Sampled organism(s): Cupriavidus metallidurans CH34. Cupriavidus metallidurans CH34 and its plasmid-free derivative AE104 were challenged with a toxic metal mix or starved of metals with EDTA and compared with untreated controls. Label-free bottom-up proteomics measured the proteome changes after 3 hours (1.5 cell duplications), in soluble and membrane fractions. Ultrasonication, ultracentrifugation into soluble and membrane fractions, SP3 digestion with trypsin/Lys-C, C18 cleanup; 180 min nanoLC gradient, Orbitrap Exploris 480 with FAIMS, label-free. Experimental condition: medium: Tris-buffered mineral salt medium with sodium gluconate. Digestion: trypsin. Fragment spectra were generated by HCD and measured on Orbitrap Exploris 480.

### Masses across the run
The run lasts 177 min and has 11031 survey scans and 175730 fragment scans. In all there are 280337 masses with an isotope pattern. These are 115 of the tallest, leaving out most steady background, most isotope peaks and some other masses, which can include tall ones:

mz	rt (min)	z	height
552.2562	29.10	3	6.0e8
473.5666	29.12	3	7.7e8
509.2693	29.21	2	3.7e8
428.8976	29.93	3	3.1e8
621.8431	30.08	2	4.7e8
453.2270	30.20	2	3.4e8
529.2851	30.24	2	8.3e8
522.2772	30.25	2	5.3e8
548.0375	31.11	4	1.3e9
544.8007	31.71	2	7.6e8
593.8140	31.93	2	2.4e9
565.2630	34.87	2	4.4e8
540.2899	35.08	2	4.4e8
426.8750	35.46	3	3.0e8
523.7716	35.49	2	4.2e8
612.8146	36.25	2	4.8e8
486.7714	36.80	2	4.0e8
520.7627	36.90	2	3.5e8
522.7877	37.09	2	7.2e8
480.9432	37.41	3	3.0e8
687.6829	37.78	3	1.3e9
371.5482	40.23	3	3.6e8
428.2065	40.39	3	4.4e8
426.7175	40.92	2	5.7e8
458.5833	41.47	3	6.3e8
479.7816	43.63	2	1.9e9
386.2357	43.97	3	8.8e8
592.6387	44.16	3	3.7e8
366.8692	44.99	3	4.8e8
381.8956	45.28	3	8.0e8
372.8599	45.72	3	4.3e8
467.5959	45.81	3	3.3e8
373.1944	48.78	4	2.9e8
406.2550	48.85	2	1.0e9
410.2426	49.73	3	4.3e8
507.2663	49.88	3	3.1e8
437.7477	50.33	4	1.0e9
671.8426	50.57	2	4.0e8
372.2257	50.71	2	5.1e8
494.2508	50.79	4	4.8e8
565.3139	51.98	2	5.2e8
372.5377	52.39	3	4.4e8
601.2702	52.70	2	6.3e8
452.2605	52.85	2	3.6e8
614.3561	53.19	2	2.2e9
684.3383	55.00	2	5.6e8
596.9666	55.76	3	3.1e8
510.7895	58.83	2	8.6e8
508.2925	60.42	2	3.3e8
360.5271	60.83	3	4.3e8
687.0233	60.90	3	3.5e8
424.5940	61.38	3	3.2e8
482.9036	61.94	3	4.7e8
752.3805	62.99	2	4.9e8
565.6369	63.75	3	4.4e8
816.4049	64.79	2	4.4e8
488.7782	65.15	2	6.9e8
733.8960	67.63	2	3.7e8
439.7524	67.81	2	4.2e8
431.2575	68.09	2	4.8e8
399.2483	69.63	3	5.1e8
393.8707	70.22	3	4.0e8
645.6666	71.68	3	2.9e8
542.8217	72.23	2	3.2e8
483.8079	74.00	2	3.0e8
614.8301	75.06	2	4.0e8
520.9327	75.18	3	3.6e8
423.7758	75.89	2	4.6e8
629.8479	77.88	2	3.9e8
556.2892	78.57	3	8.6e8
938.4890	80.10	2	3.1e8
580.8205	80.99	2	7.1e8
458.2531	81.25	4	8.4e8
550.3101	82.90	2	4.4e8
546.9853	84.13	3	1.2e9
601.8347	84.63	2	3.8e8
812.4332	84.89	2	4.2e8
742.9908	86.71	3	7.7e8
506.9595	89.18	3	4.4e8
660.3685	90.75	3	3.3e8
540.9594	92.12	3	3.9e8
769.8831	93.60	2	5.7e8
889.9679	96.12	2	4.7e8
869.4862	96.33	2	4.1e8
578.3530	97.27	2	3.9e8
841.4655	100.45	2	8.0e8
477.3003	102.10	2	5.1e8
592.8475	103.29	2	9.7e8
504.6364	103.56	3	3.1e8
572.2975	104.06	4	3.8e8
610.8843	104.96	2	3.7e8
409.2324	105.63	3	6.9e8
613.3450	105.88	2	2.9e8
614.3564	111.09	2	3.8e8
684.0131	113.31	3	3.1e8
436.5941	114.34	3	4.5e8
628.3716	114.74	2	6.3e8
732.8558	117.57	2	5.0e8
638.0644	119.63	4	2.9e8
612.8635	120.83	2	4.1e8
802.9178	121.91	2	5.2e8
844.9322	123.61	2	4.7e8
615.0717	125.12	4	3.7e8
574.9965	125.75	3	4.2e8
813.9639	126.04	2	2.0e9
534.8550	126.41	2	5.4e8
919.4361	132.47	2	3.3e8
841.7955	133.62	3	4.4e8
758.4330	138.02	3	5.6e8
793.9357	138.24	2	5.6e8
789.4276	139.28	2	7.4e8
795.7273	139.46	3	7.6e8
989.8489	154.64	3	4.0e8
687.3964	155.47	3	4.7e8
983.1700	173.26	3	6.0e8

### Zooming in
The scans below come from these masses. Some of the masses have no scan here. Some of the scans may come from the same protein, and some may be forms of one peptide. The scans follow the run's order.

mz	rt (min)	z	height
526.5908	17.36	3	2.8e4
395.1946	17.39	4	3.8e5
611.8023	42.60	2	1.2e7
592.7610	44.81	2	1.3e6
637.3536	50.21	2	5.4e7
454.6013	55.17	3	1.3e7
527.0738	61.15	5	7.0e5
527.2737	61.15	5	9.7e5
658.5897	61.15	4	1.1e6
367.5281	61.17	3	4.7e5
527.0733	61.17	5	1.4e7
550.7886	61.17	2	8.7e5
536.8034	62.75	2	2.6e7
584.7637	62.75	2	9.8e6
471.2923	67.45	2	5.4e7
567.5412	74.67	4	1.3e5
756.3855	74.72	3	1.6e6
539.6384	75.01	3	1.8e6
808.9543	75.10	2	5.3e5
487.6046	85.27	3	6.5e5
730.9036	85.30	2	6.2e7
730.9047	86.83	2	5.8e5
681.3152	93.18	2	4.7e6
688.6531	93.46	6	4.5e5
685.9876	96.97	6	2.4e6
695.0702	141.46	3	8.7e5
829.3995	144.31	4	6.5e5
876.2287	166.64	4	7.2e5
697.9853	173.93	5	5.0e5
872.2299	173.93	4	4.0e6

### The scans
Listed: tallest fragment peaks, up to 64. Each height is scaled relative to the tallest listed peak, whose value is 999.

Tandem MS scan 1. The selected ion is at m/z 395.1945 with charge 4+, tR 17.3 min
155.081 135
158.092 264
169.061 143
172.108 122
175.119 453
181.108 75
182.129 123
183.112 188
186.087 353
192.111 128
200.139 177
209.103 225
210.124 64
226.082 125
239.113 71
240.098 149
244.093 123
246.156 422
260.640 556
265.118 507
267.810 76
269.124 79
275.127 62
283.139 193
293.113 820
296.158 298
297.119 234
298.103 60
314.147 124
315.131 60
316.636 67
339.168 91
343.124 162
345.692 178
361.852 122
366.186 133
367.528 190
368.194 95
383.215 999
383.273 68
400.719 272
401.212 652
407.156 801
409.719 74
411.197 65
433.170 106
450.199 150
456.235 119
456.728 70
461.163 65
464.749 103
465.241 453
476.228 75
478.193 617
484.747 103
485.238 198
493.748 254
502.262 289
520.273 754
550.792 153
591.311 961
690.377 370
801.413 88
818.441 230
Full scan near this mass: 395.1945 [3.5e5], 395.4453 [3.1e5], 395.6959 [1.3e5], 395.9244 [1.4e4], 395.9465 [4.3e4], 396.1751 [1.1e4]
First choice: YENAPGQQVAHHAR [high]
From: Formate-dependent phosphoribosylglycinamide formyltransferase (purT, Q1LMC7)
Peak annotations:
ion	m/z
y1	175.119
y2	246.156
y3	383.215
y3^2	192.111
y4	520.273
y4^2	260.640
y5	591.311
y5^2	296.158
y6	690.377
y6^2	345.692
y7	818.441
y7^2	409.719
y9^2	502.262
y10^2	550.792
y10^3	367.528
b2	293.113
b3	407.156
b4	478.193
y1-NH3	158.092
y3-NH3	366.186
y7-NH3	801.413
y7-NH3^2	401.212
y8-NH3^2	465.241
y9-NH3^2	493.748
b4-NH3	461.163
a2	265.118
a4	450.199
internal PG	155.081
internal AH-CO	181.108
internal NA	186.087
internal AH	209.103
internal EN-H2O	226.082
internal EN	244.093
internal HH	275.127
internal NAP	283.139
internal ENA-H2O	297.119
internal GQQ	314.147
internal ENA	315.131
internal PGQQ	411.197

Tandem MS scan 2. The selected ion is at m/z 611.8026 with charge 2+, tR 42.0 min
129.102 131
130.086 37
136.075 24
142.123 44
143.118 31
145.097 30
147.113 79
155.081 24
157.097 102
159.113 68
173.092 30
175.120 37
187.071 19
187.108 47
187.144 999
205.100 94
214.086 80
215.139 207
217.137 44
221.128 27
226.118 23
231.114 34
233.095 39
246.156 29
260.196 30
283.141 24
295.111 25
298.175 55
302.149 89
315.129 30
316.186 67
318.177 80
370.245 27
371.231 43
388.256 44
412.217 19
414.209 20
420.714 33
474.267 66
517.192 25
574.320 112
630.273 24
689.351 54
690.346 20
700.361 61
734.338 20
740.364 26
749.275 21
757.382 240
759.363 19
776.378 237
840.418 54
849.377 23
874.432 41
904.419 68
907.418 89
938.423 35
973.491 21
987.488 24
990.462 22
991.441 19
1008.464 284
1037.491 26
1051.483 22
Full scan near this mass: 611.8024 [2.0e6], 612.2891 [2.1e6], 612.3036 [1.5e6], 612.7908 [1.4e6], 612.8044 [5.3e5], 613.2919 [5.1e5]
First choice: TITMSDGEQLK [high]
From: Formate-dependent phosphoribosylglycinamide formyltransferase (purT, Q1LMC7)
Peak annotations:
ion	m/z
y1	147.113
y2	260.196
y3	388.256
y5	574.320
y6	689.351
y7	776.378
y8	907.418
y9	1008.464
b2	215.139
b3	316.186
y1-H2O	129.102
y1-NH3	130.086
y3-H2O	370.245
y3-NH3	371.231
y9-H2O	990.462
y9-NH3	991.441
b3-H2O	298.175
a2	187.144
internal GE	187.071
internal TM-CO	205.100
internal TM	233.095
internal GEQ	315.129
Likely also present: ATFM(ox)GPEGVGNK (2+), giving b2 173.092, y3 318.177, y5 474.267, y7 700.361, y8 757.382, y9 904.419, y10 1051.483

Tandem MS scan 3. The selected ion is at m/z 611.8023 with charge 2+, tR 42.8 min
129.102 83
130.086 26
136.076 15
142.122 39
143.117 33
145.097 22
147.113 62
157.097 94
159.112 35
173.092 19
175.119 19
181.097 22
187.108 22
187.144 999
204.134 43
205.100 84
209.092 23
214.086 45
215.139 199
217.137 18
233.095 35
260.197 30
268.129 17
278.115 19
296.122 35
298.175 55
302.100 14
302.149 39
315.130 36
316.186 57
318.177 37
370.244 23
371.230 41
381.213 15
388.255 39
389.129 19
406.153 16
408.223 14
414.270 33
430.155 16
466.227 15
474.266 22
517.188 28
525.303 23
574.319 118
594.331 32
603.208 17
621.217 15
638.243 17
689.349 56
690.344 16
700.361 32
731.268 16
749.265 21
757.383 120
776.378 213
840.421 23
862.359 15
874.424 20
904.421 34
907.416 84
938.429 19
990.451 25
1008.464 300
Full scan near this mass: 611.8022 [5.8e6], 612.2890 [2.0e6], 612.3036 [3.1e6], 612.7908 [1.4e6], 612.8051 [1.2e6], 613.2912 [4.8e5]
Same precursor as scan 2. The peaks in common include scan 2's y1, y2, y3, y5, y6, y7, y8 and y9.
First choice: TITMSDGEQLK [high]
From: Formate-dependent phosphoribosylglycinamide formyltransferase (purT, Q1LMC7)
Peak annotations:
ion	m/z
y1	147.113
y2	260.197
y3	388.255
y5	574.319
y6	689.349
y7	776.378
y8	907.416
y9	1008.464
b2	215.139
b3	316.186
y1-H2O	129.102
y1-NH3	130.086
y3-H2O	370.244
y3-NH3	371.230
y9-H2O	990.451
b3-H2O	298.175
a2	187.144
internal TM-CO	205.100
internal TM	233.095
internal DGE	302.100
internal GEQ	315.130
internal SDGE	389.129
internal DGEQ	430.155
Likely also present: ATFM(ox)GPEGVGNK (2+), giving b2 173.092, y3 318.177, y5 474.266, y7 700.361, y8 757.383, y9 904.421

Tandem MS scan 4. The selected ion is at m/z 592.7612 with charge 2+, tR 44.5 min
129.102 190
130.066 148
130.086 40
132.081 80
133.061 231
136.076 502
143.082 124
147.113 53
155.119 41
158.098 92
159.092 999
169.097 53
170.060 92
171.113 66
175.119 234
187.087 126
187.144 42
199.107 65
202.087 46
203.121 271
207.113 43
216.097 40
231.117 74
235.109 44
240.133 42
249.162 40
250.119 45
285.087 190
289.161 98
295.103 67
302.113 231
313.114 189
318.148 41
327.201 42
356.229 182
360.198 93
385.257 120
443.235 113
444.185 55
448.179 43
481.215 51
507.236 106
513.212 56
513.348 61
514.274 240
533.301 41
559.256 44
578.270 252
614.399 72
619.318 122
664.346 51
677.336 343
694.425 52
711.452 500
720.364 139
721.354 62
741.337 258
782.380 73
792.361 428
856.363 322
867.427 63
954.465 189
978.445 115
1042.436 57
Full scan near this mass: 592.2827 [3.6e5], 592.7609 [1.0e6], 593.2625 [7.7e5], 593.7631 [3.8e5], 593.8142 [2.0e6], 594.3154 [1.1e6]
First choice: AAWDYAM(ox)AGGR [high]
From: Formate-dependent phosphoribosylglycinamide formyltransferase (purT, Q1LMC7)
Peak annotations:
ion	m/z
y1	175.119
y3	289.161
y4	360.198
y5	507.236
y6	578.270
y7	741.337
y8	856.363
y9	1042.436
b2	143.082
b4	444.185
y5-CH4SO	443.235
y6-CH4SO	514.274
y7-CH4SO	677.336
y8-CH4SO	792.361
y9-CH4SO	978.445
y9-NH3^2	513.212
immonium Y	136.076
immonium W	159.092

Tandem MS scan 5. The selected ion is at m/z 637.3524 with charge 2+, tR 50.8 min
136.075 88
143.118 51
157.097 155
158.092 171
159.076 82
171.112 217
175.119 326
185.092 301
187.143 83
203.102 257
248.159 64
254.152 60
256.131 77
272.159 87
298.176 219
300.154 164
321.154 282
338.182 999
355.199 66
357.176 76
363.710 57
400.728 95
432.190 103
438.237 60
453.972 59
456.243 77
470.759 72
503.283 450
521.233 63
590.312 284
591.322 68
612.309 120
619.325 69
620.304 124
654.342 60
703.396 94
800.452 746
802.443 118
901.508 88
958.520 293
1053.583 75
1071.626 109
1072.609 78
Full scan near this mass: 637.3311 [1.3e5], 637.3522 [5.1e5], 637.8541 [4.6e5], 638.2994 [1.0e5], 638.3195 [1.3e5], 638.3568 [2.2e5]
First choice: TTLGTPLSPSATK [high]
From: Formate-dependent phosphoribosylglycinamide formyltransferase (purT, Q1LMC7)
Peak annotations:
ion	m/z
y2	248.159
y5	503.283
y6	590.312
y7	703.396
y8	800.452
y8^2	400.728
y9	901.508
y10	958.520
b2	203.102
y10-H2O^2	470.759
y11-H2O	1053.583
b2-H2O	185.092
b3-H2O	298.176
b4-H2O	355.199
b5-H2O	456.243
internal LG-CO	143.118
internal GT	159.076
internal LG	171.112
internal TLG-H2O	254.152
internal GTP	256.131
internal TLG	272.159
internal PSAT	357.176

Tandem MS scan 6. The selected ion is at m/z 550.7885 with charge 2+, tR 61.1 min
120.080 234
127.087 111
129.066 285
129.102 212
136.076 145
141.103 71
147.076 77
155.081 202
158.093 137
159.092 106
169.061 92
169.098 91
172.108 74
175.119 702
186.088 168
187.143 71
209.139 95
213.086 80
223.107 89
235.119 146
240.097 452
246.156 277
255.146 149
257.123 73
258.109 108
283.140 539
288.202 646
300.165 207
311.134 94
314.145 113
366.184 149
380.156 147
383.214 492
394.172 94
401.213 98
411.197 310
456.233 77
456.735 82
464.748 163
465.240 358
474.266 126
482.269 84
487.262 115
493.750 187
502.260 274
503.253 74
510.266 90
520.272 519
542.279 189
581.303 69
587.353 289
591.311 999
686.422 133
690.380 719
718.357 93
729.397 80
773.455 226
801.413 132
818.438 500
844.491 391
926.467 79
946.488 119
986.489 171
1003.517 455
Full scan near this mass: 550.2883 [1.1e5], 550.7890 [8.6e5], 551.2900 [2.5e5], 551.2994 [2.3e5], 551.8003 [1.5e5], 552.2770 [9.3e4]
Compared with scan 1, this peptide measures about 477.19 Da lighter. Shared peaks include that scan's y1, y2, y3, y4, y5, y6, y7 and y9^2.
First choice: PGQQVAHHAR [high]
From: Formate-dependent phosphoribosylglycinamide formyltransferase (purT, Q1LMC7)
Peak annotations:
ion	m/z
y1	175.119
y2	246.156
y3	383.214
y4	520.272
y5	591.311
y6	690.380
y7	818.438
y8	946.488
y9	1003.517
y9^2	502.260
b2	155.081
b3	283.140
b4	411.197
b5	510.266
b6	581.303
b7	718.357
y1-NH3	158.093
y3-NH3	366.184
y7-NH3	801.413
y8-NH3^2	465.240
y9-NH3	986.489
y9-NH3^2	493.750
b4-NH3	394.172
a2	127.087
a3	255.146
a5	482.269
precursor-NH3^2	542.279
internal GQ	186.088
internal QQ	257.123
internal GQQ	314.145

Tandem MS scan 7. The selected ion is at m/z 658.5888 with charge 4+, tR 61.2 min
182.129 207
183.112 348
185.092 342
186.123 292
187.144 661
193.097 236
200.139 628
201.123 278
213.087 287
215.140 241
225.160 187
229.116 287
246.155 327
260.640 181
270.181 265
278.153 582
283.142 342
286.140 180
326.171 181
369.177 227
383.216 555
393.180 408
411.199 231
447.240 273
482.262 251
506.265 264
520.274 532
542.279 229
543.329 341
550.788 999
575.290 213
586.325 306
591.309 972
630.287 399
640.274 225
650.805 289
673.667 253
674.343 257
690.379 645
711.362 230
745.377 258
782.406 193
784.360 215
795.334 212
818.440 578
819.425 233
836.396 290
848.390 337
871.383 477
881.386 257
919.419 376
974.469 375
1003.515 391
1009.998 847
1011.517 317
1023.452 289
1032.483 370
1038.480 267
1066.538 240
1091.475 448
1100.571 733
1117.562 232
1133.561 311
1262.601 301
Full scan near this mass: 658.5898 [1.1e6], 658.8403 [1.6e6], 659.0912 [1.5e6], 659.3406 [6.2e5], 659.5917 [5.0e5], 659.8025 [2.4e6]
Relative to scan 1, the neutral mass is about 1053.58 Da heavier. Shared peaks include that scan's y2, y3, y4, y4^2, y5, y6, y7 and y10^2.
First choice: LGVETIAVDRYENAPGQQVAHHAR [high]
From: Formate-dependent phosphoribosylglycinamide formyltransferase (purT, Q1LMC7)
Peak annotations:
ion	m/z
y2	246.155
y3	383.216
y4	520.274
y4^2	260.640
y5	591.309
y6	690.379
y7	818.440
y9	1003.515
y10	1100.571
y10^2	550.788
y18^2	1009.998
y18^3	673.667
y19^2	1066.538
y19^3	711.362
b3	270.181
y10-NH3^2	542.279
b5-H2O	482.262
internal NAP	283.142
internal GVE	286.140
internal PGQQ	411.199

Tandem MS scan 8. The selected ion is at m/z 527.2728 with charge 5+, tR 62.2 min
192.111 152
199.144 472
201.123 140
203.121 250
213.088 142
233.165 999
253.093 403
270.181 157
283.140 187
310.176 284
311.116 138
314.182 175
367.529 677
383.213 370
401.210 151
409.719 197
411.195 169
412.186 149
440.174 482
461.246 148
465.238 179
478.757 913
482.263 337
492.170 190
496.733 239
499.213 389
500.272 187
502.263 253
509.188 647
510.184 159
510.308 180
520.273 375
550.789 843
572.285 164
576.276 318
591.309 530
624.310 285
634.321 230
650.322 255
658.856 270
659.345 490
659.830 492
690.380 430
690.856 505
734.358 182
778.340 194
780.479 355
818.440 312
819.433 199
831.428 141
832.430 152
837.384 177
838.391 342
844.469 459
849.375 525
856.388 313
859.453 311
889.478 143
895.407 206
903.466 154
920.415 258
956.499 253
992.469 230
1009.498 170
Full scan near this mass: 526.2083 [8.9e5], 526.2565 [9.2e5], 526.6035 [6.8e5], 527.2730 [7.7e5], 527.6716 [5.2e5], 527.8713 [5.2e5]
First choice: LGVETIAVDRYENAPGQQVAHHAR with an M+1 precursor [fairly high]
From: Formate-dependent phosphoribosylglycinamide formyltransferase (purT, Q1LMC7)
Peak annotations:
ion	m/z
y3	383.213
y3^2	192.111
y4	520.273
y5	591.309
y6	690.380
y7	818.440
y7^2	409.719
y9^2	502.263
y10^2	550.789
y10^3	367.529
b3	270.181
b5	500.272
y7-NH3^2	401.210
y8-NH3^2	465.238
b5-H2O	482.263
internal NAP	283.140
internal PGQQ	411.195
internal ENAP	412.186

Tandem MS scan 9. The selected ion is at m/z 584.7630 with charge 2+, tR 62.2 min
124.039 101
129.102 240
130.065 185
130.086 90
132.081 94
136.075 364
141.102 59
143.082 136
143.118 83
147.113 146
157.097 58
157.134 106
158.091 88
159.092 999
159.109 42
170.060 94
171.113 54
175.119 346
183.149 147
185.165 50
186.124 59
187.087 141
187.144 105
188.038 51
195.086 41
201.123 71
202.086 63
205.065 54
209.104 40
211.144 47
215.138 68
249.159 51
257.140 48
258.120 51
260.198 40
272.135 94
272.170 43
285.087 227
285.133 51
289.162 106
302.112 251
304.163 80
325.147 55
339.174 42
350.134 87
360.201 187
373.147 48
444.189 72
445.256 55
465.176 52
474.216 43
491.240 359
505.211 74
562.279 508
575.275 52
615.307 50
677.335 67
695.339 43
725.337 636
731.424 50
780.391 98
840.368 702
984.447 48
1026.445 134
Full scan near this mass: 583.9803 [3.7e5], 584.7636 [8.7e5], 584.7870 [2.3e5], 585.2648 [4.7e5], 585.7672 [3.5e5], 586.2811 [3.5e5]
Against scan 4, the neutral mass is about 16.00 Da lighter. The peaks in common include that scan's b2, b4, y1, y3 and y4. Shifted by that mass: that scan's y5 to 491.240, y6 to 562.279, y7 to 725.337, y8 to 840.368, y9 to 1026.445.
First choice: AAWDYAMAGGR [high]
From: Formate-dependent phosphoribosylglycinamide formyltransferase (purT, Q1LMC7)
Peak annotations:
ion	m/z
y1	175.119
y3	289.162
y4	360.201
y5	491.240
y6	562.279
y7	725.337
y8	840.368
y9	1026.445
b2	143.082
b4	444.189
y1-NH3	158.091
y3-NH3	272.135
y5-NH3	474.216
y9-NH3^2	505.211
internal WD	302.112
internal DYA	350.134
internal WDY	465.176
immonium Y	136.075
immonium W	159.092

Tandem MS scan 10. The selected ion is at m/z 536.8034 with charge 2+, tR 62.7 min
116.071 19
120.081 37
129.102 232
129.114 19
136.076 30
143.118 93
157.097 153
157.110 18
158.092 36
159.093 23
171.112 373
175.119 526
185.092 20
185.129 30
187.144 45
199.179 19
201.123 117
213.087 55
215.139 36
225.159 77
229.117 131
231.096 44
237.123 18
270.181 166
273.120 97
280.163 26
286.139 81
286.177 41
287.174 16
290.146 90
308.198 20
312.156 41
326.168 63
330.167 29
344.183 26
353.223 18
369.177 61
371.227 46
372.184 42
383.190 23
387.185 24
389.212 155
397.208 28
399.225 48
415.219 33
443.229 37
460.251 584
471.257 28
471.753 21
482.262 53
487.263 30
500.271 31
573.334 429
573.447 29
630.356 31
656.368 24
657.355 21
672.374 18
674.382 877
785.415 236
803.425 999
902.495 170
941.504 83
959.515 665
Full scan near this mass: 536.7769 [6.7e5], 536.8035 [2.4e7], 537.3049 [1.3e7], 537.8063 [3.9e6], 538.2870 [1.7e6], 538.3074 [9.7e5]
First choice: LGVETIAVDR [high]
From: Formate-dependent phosphoribosylglycinamide formyltransferase (purT, Q1LMC7)
Peak annotations:
ion	m/z
y1	175.119
y2	290.146
y3	389.212
y4	460.251
y5	573.334
y5^2	287.174
y6	674.382
y7	803.425
y8	902.495
y9	959.515
b2	171.112
b3	270.181
b4	399.225
b5	500.271
y1-H2O	157.110
y1-NH3	158.092
y2-NH3	273.120
y3-NH3	372.184
y4-NH3	443.229
y6-H2O	656.368
y6-NH3	657.355
y7-H2O	785.415
y9-H2O	941.504
y9-H2O^2	471.257
y9-NH3^2	471.753
b5-H2O	482.262
a2	143.118
a4	371.227
internal GV-CO	129.102
internal GV	157.097
internal IA	185.129
internal TI-CO	187.144
internal VE-CO	201.123
internal ET-H2O	213.087
internal TI	215.139
internal VE	229.117
internal ET	231.096
internal GVE	286.139
internal TIA	286.177
internal VET-H2O	312.156
internal ETI-H2O	326.168
internal VET	330.167
internal ETI	344.183
internal GVET	387.185
internal ETIA	415.219
immonium R	129.114

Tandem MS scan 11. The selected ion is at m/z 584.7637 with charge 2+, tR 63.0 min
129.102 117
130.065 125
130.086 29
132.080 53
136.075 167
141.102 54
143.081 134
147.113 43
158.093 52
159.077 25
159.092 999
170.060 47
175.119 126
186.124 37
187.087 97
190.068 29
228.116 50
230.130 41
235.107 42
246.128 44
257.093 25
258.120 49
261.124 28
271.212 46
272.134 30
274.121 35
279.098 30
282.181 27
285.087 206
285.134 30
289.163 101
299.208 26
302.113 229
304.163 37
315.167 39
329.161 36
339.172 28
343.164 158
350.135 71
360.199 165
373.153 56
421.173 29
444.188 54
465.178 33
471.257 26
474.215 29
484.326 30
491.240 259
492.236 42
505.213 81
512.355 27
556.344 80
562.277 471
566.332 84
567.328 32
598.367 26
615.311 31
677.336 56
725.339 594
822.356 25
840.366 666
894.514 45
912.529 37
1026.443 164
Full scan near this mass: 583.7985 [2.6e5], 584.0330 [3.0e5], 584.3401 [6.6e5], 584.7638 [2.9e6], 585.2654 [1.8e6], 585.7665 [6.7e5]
Same precursor as scan 9. The peaks in common include that scan's y1, y3, y4, y5, y6, y7, y8 and y9.
First choice: AAWDYAMAGGR [high]
From: Formate-dependent phosphoribosylglycinamide formyltransferase (purT, Q1LMC7)
Peak annotations:
ion	m/z
y1	175.119
y3	289.163
y4	360.199
y5	491.240
y6	562.277
y7	725.339
y8	840.366
y9	1026.443
b2	143.081
b3	329.161
b4	444.188
y1-NH3	158.093
y3-NH3	272.134
y5-NH3	474.215
y8-H2O	822.356
y9-NH3^2	505.213
internal YA	235.107
internal AMA	274.121
internal DY	279.098
internal WD	302.113
internal DYA	350.135
internal AWD	373.153
internal WDY	465.178
immonium Y	136.075
immonium W	159.092

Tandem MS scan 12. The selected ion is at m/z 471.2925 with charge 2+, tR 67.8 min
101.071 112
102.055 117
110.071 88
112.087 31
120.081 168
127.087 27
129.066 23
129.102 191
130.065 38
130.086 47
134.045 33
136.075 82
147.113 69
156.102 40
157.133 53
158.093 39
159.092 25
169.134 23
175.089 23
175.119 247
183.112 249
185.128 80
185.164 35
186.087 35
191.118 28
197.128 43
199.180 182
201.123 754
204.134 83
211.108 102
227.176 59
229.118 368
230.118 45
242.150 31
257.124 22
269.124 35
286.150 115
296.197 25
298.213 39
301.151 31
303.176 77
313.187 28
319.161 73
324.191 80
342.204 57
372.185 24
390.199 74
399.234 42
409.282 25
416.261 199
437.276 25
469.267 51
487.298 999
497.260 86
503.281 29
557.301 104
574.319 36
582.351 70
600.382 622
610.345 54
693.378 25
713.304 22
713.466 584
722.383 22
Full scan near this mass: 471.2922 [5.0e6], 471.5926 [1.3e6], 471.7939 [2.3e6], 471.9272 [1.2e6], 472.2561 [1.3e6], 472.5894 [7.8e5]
First choice: EVLIALQR [high]
From: Formate-dependent phosphoribosylglycinamide formyltransferase (purT, Q1LMC7)
Peak annotations:
ion	m/z
y1	175.119
y2	303.176
y3	416.261
y4	487.298
y5	600.382
y6	713.466
b2	229.118
b3	342.204
y1-NH3	158.093
y2-NH3	286.150
y3-NH3	399.234
b2-H2O	211.108
b3-H2O	324.191
b4-H2O	437.276
a1	102.055
a2	201.123
internal IA-CO	157.133
internal IA	185.128
internal LI-CO	199.180
internal LI	227.176
internal LQ	242.150
internal LIA	298.213
internal ALQ	313.187
immonium Q	101.071
immonium R-NH3	112.087

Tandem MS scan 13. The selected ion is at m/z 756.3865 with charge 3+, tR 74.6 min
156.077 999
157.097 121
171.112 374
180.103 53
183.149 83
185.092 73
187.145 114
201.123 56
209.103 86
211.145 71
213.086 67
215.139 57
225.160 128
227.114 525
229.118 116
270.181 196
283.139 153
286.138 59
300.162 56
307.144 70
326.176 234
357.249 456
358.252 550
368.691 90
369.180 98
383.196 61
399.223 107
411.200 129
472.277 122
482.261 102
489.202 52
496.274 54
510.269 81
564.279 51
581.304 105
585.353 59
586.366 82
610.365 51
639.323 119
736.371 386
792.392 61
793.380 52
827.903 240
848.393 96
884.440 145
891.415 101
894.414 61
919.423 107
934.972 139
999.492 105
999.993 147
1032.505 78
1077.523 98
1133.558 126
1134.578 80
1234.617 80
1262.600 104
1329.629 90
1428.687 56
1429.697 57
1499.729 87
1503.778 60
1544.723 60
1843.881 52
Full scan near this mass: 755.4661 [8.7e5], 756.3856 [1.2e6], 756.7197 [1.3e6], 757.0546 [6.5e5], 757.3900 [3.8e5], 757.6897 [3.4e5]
Relative to scan 7, the neutral mass is about 364.19 Da lighter. Shared peaks include that scan's b3. Shifted by that mass, divided by the ion's charge: scan 7's y5 to 227.114 (y2 here), y9 to 639.323 (y6 here), y10 to 736.371 (y7 here), y10^2 to 368.691 (y7^2 here), y18^2 to 827.903 (y15^2 here).
First choice: LGVETIAVDRYENAPGQQVAH [high]
From: Formate-dependent phosphoribosylglycinamide formyltransferase (purT, Q1LMC7)
Peak annotations:
ion	m/z
y1	156.077
y2	227.114
y3	326.176
y6	639.323
y7	736.371
y7^2	368.691
y14^2	792.392
y15^2	827.903
y16^2	884.440
y17^2	934.972
y18^2	999.492
y20^2	1077.523
b2	171.112
b3	270.181
b4	399.223
y2-H2O	209.103
y5-NH3^2	283.139
y10-H2O	1032.505
b5-H2O	482.261
internal GV	157.097
internal TI-CO	187.145
internal VE-CO	201.123
internal TI	215.139
internal VE	229.118
internal GVE	286.138
internal PGQQ	411.200
internal PGQQV	510.269
internal PGQQVA	581.304
y18^2 isotope	999.993

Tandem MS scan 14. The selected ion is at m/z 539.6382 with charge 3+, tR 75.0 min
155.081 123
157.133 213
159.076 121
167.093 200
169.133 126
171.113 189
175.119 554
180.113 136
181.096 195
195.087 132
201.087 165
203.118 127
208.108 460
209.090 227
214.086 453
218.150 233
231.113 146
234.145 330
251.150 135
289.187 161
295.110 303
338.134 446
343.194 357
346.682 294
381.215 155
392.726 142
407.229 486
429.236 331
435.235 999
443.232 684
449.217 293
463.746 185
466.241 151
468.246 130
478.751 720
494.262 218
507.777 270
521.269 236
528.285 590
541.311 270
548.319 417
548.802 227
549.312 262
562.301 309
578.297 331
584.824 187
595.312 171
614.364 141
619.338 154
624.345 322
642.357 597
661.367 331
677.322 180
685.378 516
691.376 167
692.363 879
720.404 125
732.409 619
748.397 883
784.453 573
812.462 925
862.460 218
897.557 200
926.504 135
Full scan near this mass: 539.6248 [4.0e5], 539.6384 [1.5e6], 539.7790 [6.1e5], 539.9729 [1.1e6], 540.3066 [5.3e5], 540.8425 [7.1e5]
First choice: RLAAETLGLPTSPYK [high]
From: Formate-dependent phosphoribosylglycinamide formyltransferase (purT, Q1LMC7)
Peak annotations:
ion	m/z
y3	407.229
y4	494.262
y5	595.312
y6	692.363
y6^2	346.682
y8	862.460
b5	541.311
b6	642.357
b8	812.462
b6-H2O	624.345
a6	614.364

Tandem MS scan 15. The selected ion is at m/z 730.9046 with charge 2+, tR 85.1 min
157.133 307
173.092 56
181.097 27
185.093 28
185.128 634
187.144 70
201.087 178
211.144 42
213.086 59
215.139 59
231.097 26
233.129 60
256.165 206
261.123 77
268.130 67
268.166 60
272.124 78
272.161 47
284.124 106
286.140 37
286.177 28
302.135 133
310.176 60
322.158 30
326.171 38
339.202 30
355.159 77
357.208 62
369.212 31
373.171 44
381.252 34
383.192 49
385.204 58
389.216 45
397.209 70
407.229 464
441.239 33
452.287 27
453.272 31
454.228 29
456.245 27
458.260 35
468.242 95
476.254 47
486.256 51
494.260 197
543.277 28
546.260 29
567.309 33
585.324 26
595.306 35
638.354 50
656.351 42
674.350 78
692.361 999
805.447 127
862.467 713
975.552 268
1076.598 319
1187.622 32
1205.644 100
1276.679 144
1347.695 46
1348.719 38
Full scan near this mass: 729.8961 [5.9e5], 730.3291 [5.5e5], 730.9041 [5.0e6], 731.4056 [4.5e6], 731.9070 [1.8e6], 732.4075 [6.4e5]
Against scan 14, this peptide measures about 156.10 Da lighter. Recurring here: that scan's y3, y4, y5, y6 and y8. Moved by the same mass: scan 14's b5 to 385.204 (b4 here), b6 to 486.256 (b5 here).
First choice: LAAETLGLPTSPYK [high]
From: Formate-dependent phosphoribosylglycinamide formyltransferase (purT, Q1LMC7)
Peak annotations:
ion	m/z
y2	310.176
y3	407.229
y4	494.260
y5	595.306
y6	692.361
y7	805.447
y8	862.467
y9	975.552
y10	1076.598
y11	1205.644
y12	1276.679
b2	185.128
b3	256.165
b4	385.204
b5	486.256
y3-H2O	389.216
y4-H2O	476.254
y11-H2O	1187.622
b5-H2O	468.242
b7-H2O	638.354
a2	157.133
a5	458.260
internal AE-CO	173.092
internal SP	185.093
internal TL-CO	187.144
internal AE	201.087
internal LP	211.144
internal ET-H2O	213.086
internal TL	215.139
internal ET	231.097
internal PY-CO	233.129
internal PY	261.123
internal PTS-H2O	268.130
internal GLP	268.166
internal AAE	272.124
internal TLG	272.161
internal AET-H2O	284.124
internal PTS	286.140
internal AET	302.135
internal GLPT	369.212
internal AAET	373.171
internal LGLP	381.252
internal PTSP	383.192

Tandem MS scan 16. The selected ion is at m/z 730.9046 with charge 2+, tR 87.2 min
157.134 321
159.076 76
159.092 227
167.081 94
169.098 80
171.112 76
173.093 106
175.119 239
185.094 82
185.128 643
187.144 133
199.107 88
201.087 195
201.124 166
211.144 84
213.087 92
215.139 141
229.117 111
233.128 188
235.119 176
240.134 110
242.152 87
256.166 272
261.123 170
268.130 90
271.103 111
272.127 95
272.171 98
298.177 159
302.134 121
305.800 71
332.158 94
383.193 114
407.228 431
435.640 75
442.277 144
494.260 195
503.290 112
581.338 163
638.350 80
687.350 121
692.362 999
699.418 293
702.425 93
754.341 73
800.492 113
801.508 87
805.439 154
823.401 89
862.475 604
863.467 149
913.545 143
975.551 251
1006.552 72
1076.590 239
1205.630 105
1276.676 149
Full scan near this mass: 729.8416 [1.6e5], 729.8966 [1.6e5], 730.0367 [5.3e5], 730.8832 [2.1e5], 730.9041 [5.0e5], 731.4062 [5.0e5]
The same precursor as scan 15, but 2 min later. Shared peaks include scan 15's y4, y6, y7, y8, y9, y10, y11 and y12.
First choice: LAAETLGLPTSPYK [high]
From: Formate-dependent phosphoribosylglycinamide formyltransferase (purT, Q1LMC7)
Peak annotations:
ion	m/z
y3	407.228
y4	494.260
y6	692.362
y7	805.439
y8	862.475
y9	975.551
y10	1076.590
y11	1205.630
y12	1276.676
b2	185.128
b3	256.166
b7-H2O	638.350
a2	157.134
internal LG	171.112
internal AE-CO	173.093
internal TL-CO	187.144
internal PT	199.107
internal AE	201.087
internal LP	211.144
internal TL	215.139
internal PY-CO	233.128
internal PY	261.123
internal AET	302.134
internal PTSP	383.193

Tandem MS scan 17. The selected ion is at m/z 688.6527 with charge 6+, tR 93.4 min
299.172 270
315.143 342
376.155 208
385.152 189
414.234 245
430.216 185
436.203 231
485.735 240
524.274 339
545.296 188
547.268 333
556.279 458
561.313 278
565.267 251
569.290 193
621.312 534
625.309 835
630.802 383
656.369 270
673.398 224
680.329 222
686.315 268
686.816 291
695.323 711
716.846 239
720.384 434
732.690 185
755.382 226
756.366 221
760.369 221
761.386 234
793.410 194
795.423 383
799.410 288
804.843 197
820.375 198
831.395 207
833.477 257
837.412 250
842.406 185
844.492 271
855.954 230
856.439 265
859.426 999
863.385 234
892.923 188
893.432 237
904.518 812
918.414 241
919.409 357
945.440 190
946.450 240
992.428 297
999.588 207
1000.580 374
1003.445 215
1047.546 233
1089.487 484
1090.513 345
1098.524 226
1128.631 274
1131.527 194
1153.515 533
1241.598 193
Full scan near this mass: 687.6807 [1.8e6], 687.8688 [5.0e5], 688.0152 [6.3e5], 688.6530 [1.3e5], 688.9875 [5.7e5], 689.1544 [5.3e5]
First choice: AVGAN(deam)GEVETHFC(cam)EPIGHVQVAGDYVESWQPHPM(ox)HPK [low]
From: Formate-dependent phosphoribosylglycinamide formyltransferase (purT, Q1LMC7), if the peptide is right
Peak annotations:
ion	m/z
y5	625.309
y7	859.426
y7^2	430.216
y10^2	630.802
y11^2	695.323
b4	299.172
y5-CH4SO	561.313
y7-CH4SO	795.423
y7-NH3	842.406
y8-NH3^2	485.735
y11-H2O^2	686.315
y11-NH3^2	686.816

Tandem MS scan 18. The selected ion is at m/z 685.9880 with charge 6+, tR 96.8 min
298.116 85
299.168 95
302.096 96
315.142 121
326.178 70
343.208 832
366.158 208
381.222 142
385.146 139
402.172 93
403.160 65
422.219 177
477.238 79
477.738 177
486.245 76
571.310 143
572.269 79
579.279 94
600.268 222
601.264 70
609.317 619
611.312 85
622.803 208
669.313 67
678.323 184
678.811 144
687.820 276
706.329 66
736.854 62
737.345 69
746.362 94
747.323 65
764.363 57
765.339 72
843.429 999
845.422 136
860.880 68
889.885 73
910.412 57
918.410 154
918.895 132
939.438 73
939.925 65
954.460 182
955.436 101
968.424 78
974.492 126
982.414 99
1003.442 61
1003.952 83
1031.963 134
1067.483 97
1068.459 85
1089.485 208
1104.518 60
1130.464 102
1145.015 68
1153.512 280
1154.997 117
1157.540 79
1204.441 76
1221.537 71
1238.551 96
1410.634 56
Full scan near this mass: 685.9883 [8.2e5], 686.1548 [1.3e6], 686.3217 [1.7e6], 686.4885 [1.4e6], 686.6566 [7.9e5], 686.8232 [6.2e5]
First choice: AVGAN(deam)GEVETHFC(cam)EPIGHVQVAGDYVESWQPHPMHPK [medium]
From: Formate-dependent phosphoribosylglycinamide formyltransferase (purT, Q1LMC7), if the peptide is right
Peak annotations:
ion	m/z
y3	381.222
y5	609.317
y6	746.362
y7	843.429
y7^2	422.219
y8^2	486.245
y9	1157.540
y9^2	579.279
y10^2	622.803
y12^2	736.854
y16^2	939.925
b4	299.168
b7	600.268
b19^2	1003.442
b19^3	669.313
b20^2	1067.483
b24^2	1238.551
y8-NH3	954.460
y8-NH3^2	477.738
y11-H2O^2	678.323
y11-NH3^2	678.811
internal N(deam)GE	302.096
internal WQ	315.142
internal HPM	366.158
internal ESW-H2O	385.146
internal SWQ	402.172
internal ESW	403.160
b19^2 isotope	1003.952

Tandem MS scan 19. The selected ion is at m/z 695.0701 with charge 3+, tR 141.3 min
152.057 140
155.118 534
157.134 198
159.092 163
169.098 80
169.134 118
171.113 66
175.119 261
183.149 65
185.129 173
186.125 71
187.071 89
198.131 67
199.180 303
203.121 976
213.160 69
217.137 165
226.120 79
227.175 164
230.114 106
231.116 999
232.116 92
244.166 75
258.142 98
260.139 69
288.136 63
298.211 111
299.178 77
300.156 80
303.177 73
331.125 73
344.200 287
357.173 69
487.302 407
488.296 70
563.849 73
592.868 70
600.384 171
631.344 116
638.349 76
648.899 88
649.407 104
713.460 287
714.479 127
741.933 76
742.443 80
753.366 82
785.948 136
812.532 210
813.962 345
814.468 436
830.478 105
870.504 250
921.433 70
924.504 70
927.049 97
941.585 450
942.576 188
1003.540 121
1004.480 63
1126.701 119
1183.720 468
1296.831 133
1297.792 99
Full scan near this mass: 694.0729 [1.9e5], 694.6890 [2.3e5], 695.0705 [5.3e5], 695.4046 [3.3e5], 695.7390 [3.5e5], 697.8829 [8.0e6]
Against scan 12, the neutral mass is about 1141.62 Da heavier. Shared peaks include scan 12's y1, y2, y4, y5 and y6.
First choice: VMLLGSGELGK(cam)EVLIALQR [fairly high]
From: Formate-dependent phosphoribosylglycinamide formyltransferase (purT, Q1LMC7)
Peak annotations:
ion	m/z
y1	175.119
y2	303.177
y4	487.302
y5	600.384
y6	713.460
y7	812.532
y8	941.585
y9	1126.701
y9^2	563.849
y10	1183.720
y11^2	648.899
y13^2	741.933
y15^2	813.962
y16^2	870.504
y17^2	927.049
b2	231.116
b3	344.200
a2	203.121
internal IA-CO	157.134
internal LG	171.113
internal IA	185.129
internal GE	187.071
internal LL-CO	199.180
internal VL	213.160
internal LL	227.175
internal LIA	298.211
internal GEL	300.156
internal GSGE	331.125
y11^2 isotope	649.407
y15^2 isotope	814.468

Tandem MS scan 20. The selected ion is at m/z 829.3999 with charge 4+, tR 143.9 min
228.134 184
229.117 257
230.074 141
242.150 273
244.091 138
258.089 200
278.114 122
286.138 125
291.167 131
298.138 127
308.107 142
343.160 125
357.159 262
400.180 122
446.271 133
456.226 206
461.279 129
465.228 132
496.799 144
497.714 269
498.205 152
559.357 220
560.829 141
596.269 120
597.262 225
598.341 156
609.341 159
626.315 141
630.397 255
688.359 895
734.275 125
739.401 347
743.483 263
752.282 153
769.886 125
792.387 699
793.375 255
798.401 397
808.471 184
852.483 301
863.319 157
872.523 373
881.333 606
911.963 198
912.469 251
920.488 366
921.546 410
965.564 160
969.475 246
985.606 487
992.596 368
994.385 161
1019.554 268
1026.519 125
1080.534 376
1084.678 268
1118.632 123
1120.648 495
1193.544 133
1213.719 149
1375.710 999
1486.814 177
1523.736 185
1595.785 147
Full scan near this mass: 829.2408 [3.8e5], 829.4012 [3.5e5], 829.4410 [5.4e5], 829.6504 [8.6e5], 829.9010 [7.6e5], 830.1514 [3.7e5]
First choice: FC(cam)DSLEELQAAIDGGIGYPC(cam)VVKPVMSSSGK [high]
From: Formate-dependent phosphoribosylglycinamide formyltransferase (purT, Q1LMC7)
Peak annotations:
ion	m/z
y3	291.167
y5	465.228
y6	596.269
y8	792.387
y9	920.488
y10	1019.554
y11	1118.632
y13	1375.710
y13^2	688.359
y14^2	769.886
y15	1595.785
y15^2	798.401
y18^2	911.963
y19^2	969.475
b2	308.107
b6	752.282
b7	881.333
b6-H2O	734.275
b7-H2O	863.319
internal GGI	228.134
internal IDG	286.138
internal IDGG	343.160
internal PC(cam)V	357.159
internal PC(cam)VV	456.226
y18^2 isotope	912.469
Likely also present: AQELRPLLAQIYNESGKAEDLDSLSDAEVLELAGNLKK (5+), giving y5 559.357, b7 808.471, y8 872.523, b8 921.546, y9 985.606, y10 1084.678, b10 1120.648, y11 1213.719, y14 1486.814

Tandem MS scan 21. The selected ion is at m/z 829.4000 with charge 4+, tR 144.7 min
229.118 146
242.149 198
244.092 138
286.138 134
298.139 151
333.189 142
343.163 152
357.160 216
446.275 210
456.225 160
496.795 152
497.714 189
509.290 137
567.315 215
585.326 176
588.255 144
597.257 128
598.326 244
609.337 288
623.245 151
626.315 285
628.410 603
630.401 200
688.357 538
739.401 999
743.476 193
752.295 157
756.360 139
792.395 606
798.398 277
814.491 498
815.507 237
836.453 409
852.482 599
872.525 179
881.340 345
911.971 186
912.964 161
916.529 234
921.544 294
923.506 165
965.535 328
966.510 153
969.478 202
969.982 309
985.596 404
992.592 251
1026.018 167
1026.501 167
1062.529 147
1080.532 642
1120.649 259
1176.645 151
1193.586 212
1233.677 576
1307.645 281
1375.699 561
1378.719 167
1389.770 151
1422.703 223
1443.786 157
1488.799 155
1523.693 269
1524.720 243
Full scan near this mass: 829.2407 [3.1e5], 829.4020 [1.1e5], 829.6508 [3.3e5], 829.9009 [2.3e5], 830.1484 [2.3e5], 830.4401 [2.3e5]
The same precursor as scan 20. The peaks in common include that scan's b6, b7, y8, y13, y13^2, y15^2, y18^2 and y19^2.
First choice: FC(cam)DSLEELQAAIDGGIGYPC(cam)VVKPVMSSSGK [fairly high]
From: Formate-dependent phosphoribosylglycinamide formyltransferase (purT, Q1LMC7)
Peak annotations:
ion	m/z
y8	792.395
y13	1375.699
y13^2	688.357
y15^2	798.398
y18^2	911.971
y19^2	969.478
y20^2	1026.018
b5	623.245
b6	752.295
b7	881.340
y19^2 isotope	969.982

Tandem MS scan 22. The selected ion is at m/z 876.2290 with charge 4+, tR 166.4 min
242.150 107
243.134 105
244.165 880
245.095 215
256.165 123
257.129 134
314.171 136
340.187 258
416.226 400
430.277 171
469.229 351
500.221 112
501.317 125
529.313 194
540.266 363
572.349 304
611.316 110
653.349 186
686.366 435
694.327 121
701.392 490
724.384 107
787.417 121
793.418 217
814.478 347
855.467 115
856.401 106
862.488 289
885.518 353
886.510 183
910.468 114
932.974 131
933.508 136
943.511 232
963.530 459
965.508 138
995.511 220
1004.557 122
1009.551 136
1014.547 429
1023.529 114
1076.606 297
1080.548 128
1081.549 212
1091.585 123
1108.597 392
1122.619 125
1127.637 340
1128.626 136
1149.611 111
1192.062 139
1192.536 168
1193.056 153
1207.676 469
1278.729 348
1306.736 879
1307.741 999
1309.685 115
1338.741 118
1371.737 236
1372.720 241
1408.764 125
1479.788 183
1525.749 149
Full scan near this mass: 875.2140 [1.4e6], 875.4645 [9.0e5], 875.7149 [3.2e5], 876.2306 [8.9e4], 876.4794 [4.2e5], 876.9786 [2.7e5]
First choice: ALIEAERPDLVVPEIEAIATPM(ox)LEALEAAGVVR [fairly high]
From: Formate-dependent phosphoribosylglycinamide formyltransferase (purT, Q1LMC7)
Peak annotations:
ion	m/z
y4	430.277
y5	501.317
y6	572.349
y7	701.392
y8	814.478
y9	885.518
y10	1014.547
y11	1127.637
y13	1371.737
y13^2	686.366
b9	995.511
b10	1108.597
b11	1207.676
b12	1306.736
y17-H2O^2	855.467
b8-H2O	862.488
b10-NH3	1091.585
internal AIA	256.165
internal IEA	314.171
internal PEI	340.187
internal PEIE	469.229
internal PEIEA	540.266
internal PEIEAI	653.349
b12 isotope	1307.741

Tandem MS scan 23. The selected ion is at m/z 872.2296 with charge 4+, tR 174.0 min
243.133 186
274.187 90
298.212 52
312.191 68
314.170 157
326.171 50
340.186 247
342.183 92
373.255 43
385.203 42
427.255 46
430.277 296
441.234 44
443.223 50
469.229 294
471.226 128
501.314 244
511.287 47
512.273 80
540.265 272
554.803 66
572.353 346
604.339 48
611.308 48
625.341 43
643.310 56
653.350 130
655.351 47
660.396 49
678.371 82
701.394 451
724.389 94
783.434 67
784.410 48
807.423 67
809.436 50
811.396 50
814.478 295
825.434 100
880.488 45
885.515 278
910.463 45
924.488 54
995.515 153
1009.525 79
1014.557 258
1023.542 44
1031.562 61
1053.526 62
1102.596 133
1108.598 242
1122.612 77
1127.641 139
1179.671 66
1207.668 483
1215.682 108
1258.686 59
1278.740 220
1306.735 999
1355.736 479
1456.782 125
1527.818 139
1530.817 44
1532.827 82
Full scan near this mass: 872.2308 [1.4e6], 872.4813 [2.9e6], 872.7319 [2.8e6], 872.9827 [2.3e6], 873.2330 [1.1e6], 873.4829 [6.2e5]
Compared with scan 22, the neutral mass is about 16.00 Da lighter. The peaks in common include scan 22's y4, y5, y6, y7, y8, y9, y10 and y11. Shifted by that mass, divided by the ion's charge: scan 22's y13 to 1355.736, y13^2 to 678.371.
First choice: ALIEAERPDLVVPEIEAIATPMLEALEAAGVVR [high]
From: Formate-dependent phosphoribosylglycinamide formyltransferase (purT, Q1LMC7)
Peak annotations:
ion	m/z
y2	274.187
y3	373.255
y4	430.277
y5	501.314
y6	572.353
y7	701.394
y8	814.478
y9	885.515
y10	1014.557
y11	1127.641
y12	1258.686
y13	1355.736
y13^2	678.371
y14	1456.782
y15	1527.818
b3	298.212
b4	427.255
b7	783.434
b8	880.488
b9	995.515
b10	1108.598
b10^2	554.803
b11	1207.668
b11^2	604.339
b12	1306.735
b14	1532.827
a11	1179.671
a12	1278.740
internal IE	243.133
internal IEA	314.170
internal PDL	326.171
internal PEI	340.186
internal PML	342.183
internal PEIE	469.229
internal PMLE	471.226
internal PEIEA	540.265
internal PEIEAI	653.350
internal PMLEAL	655.351

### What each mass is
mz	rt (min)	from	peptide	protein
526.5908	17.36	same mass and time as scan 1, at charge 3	YENAPGQQVAHHAR	purT
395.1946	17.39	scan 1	YENAPGQQVAHHAR	purT
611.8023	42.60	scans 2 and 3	TITMSDGEQLK	purT
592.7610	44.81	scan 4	AAWDYAM(ox)AGGR	purT
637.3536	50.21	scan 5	TTLGTPLSPSATK	purT
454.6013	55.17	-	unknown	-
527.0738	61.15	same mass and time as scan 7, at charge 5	LGVETIAVDRYENAPGQQVAHHAR	purT
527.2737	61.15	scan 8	LGVETIAVDRYENAPGQQVAHHAR with an M+1 precursor	purT
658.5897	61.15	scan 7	LGVETIAVDRYENAPGQQVAHHAR	purT
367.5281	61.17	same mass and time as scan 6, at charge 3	PGQQVAHHAR	purT
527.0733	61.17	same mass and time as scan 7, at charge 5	LGVETIAVDRYENAPGQQVAHHAR	purT
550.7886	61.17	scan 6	PGQQVAHHAR	purT
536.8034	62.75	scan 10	LGVETIAVDR	purT
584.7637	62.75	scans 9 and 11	AAWDYAMAGGR	purT
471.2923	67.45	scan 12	EVLIALQR	purT
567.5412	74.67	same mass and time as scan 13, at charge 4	LGVETIAVDRYENAPGQQVAH	purT
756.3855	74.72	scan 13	LGVETIAVDRYENAPGQQVAH	purT
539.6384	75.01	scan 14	RLAAETLGLPTSPYK	purT
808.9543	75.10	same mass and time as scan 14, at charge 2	RLAAETLGLPTSPYK	purT
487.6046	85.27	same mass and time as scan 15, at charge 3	LAAETLGLPTSPYK	purT
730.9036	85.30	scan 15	LAAETLGLPTSPYK	purT
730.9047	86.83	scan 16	LAAETLGLPTSPYK	purT
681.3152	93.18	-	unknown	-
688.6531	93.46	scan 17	AVGAN(deam)GEVETHFC(cam)EPIGHVQVAGDYVESWQPHPM(ox)HPK (uncertain)	purT, if the peptide is right
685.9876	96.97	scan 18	AVGAN(deam)GEVETHFC(cam)EPIGHVQVAGDYVESWQPHPMHPK (uncertain)	purT, if the peptide is right
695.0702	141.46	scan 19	VMLLGSGELGK(cam)EVLIALQR	purT
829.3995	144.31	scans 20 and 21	FC(cam)DSLEELQAAIDGGIGYPC(cam)VVKPVMSSSGK	purT
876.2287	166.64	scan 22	ALIEAERPDLVVPEIEAIATPM(ox)LEALEAAGVVR	purT
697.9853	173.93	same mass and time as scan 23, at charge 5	ALIEAERPDLVVPEIEAIATPMLEALEAAGVVR	purT
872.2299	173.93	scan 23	ALIEAERPDLVVPEIEAIATPMLEALEAAGVVR	purT

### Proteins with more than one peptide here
- Scans 1, 2, 3, 4, 5, 6, 7, 8, 9, 10, 11, 12, 13, 14, 15, 16, 19, 20, 21, 22 and 23: 14 peptides of Formate-dependent phosphoribosylglycinamide formyltransferase (purT, Q1LMC7). These scans cover residues 2-101, 120-165 and 178-188 of its 400 residues. Scans 17 and 18 may belong here too.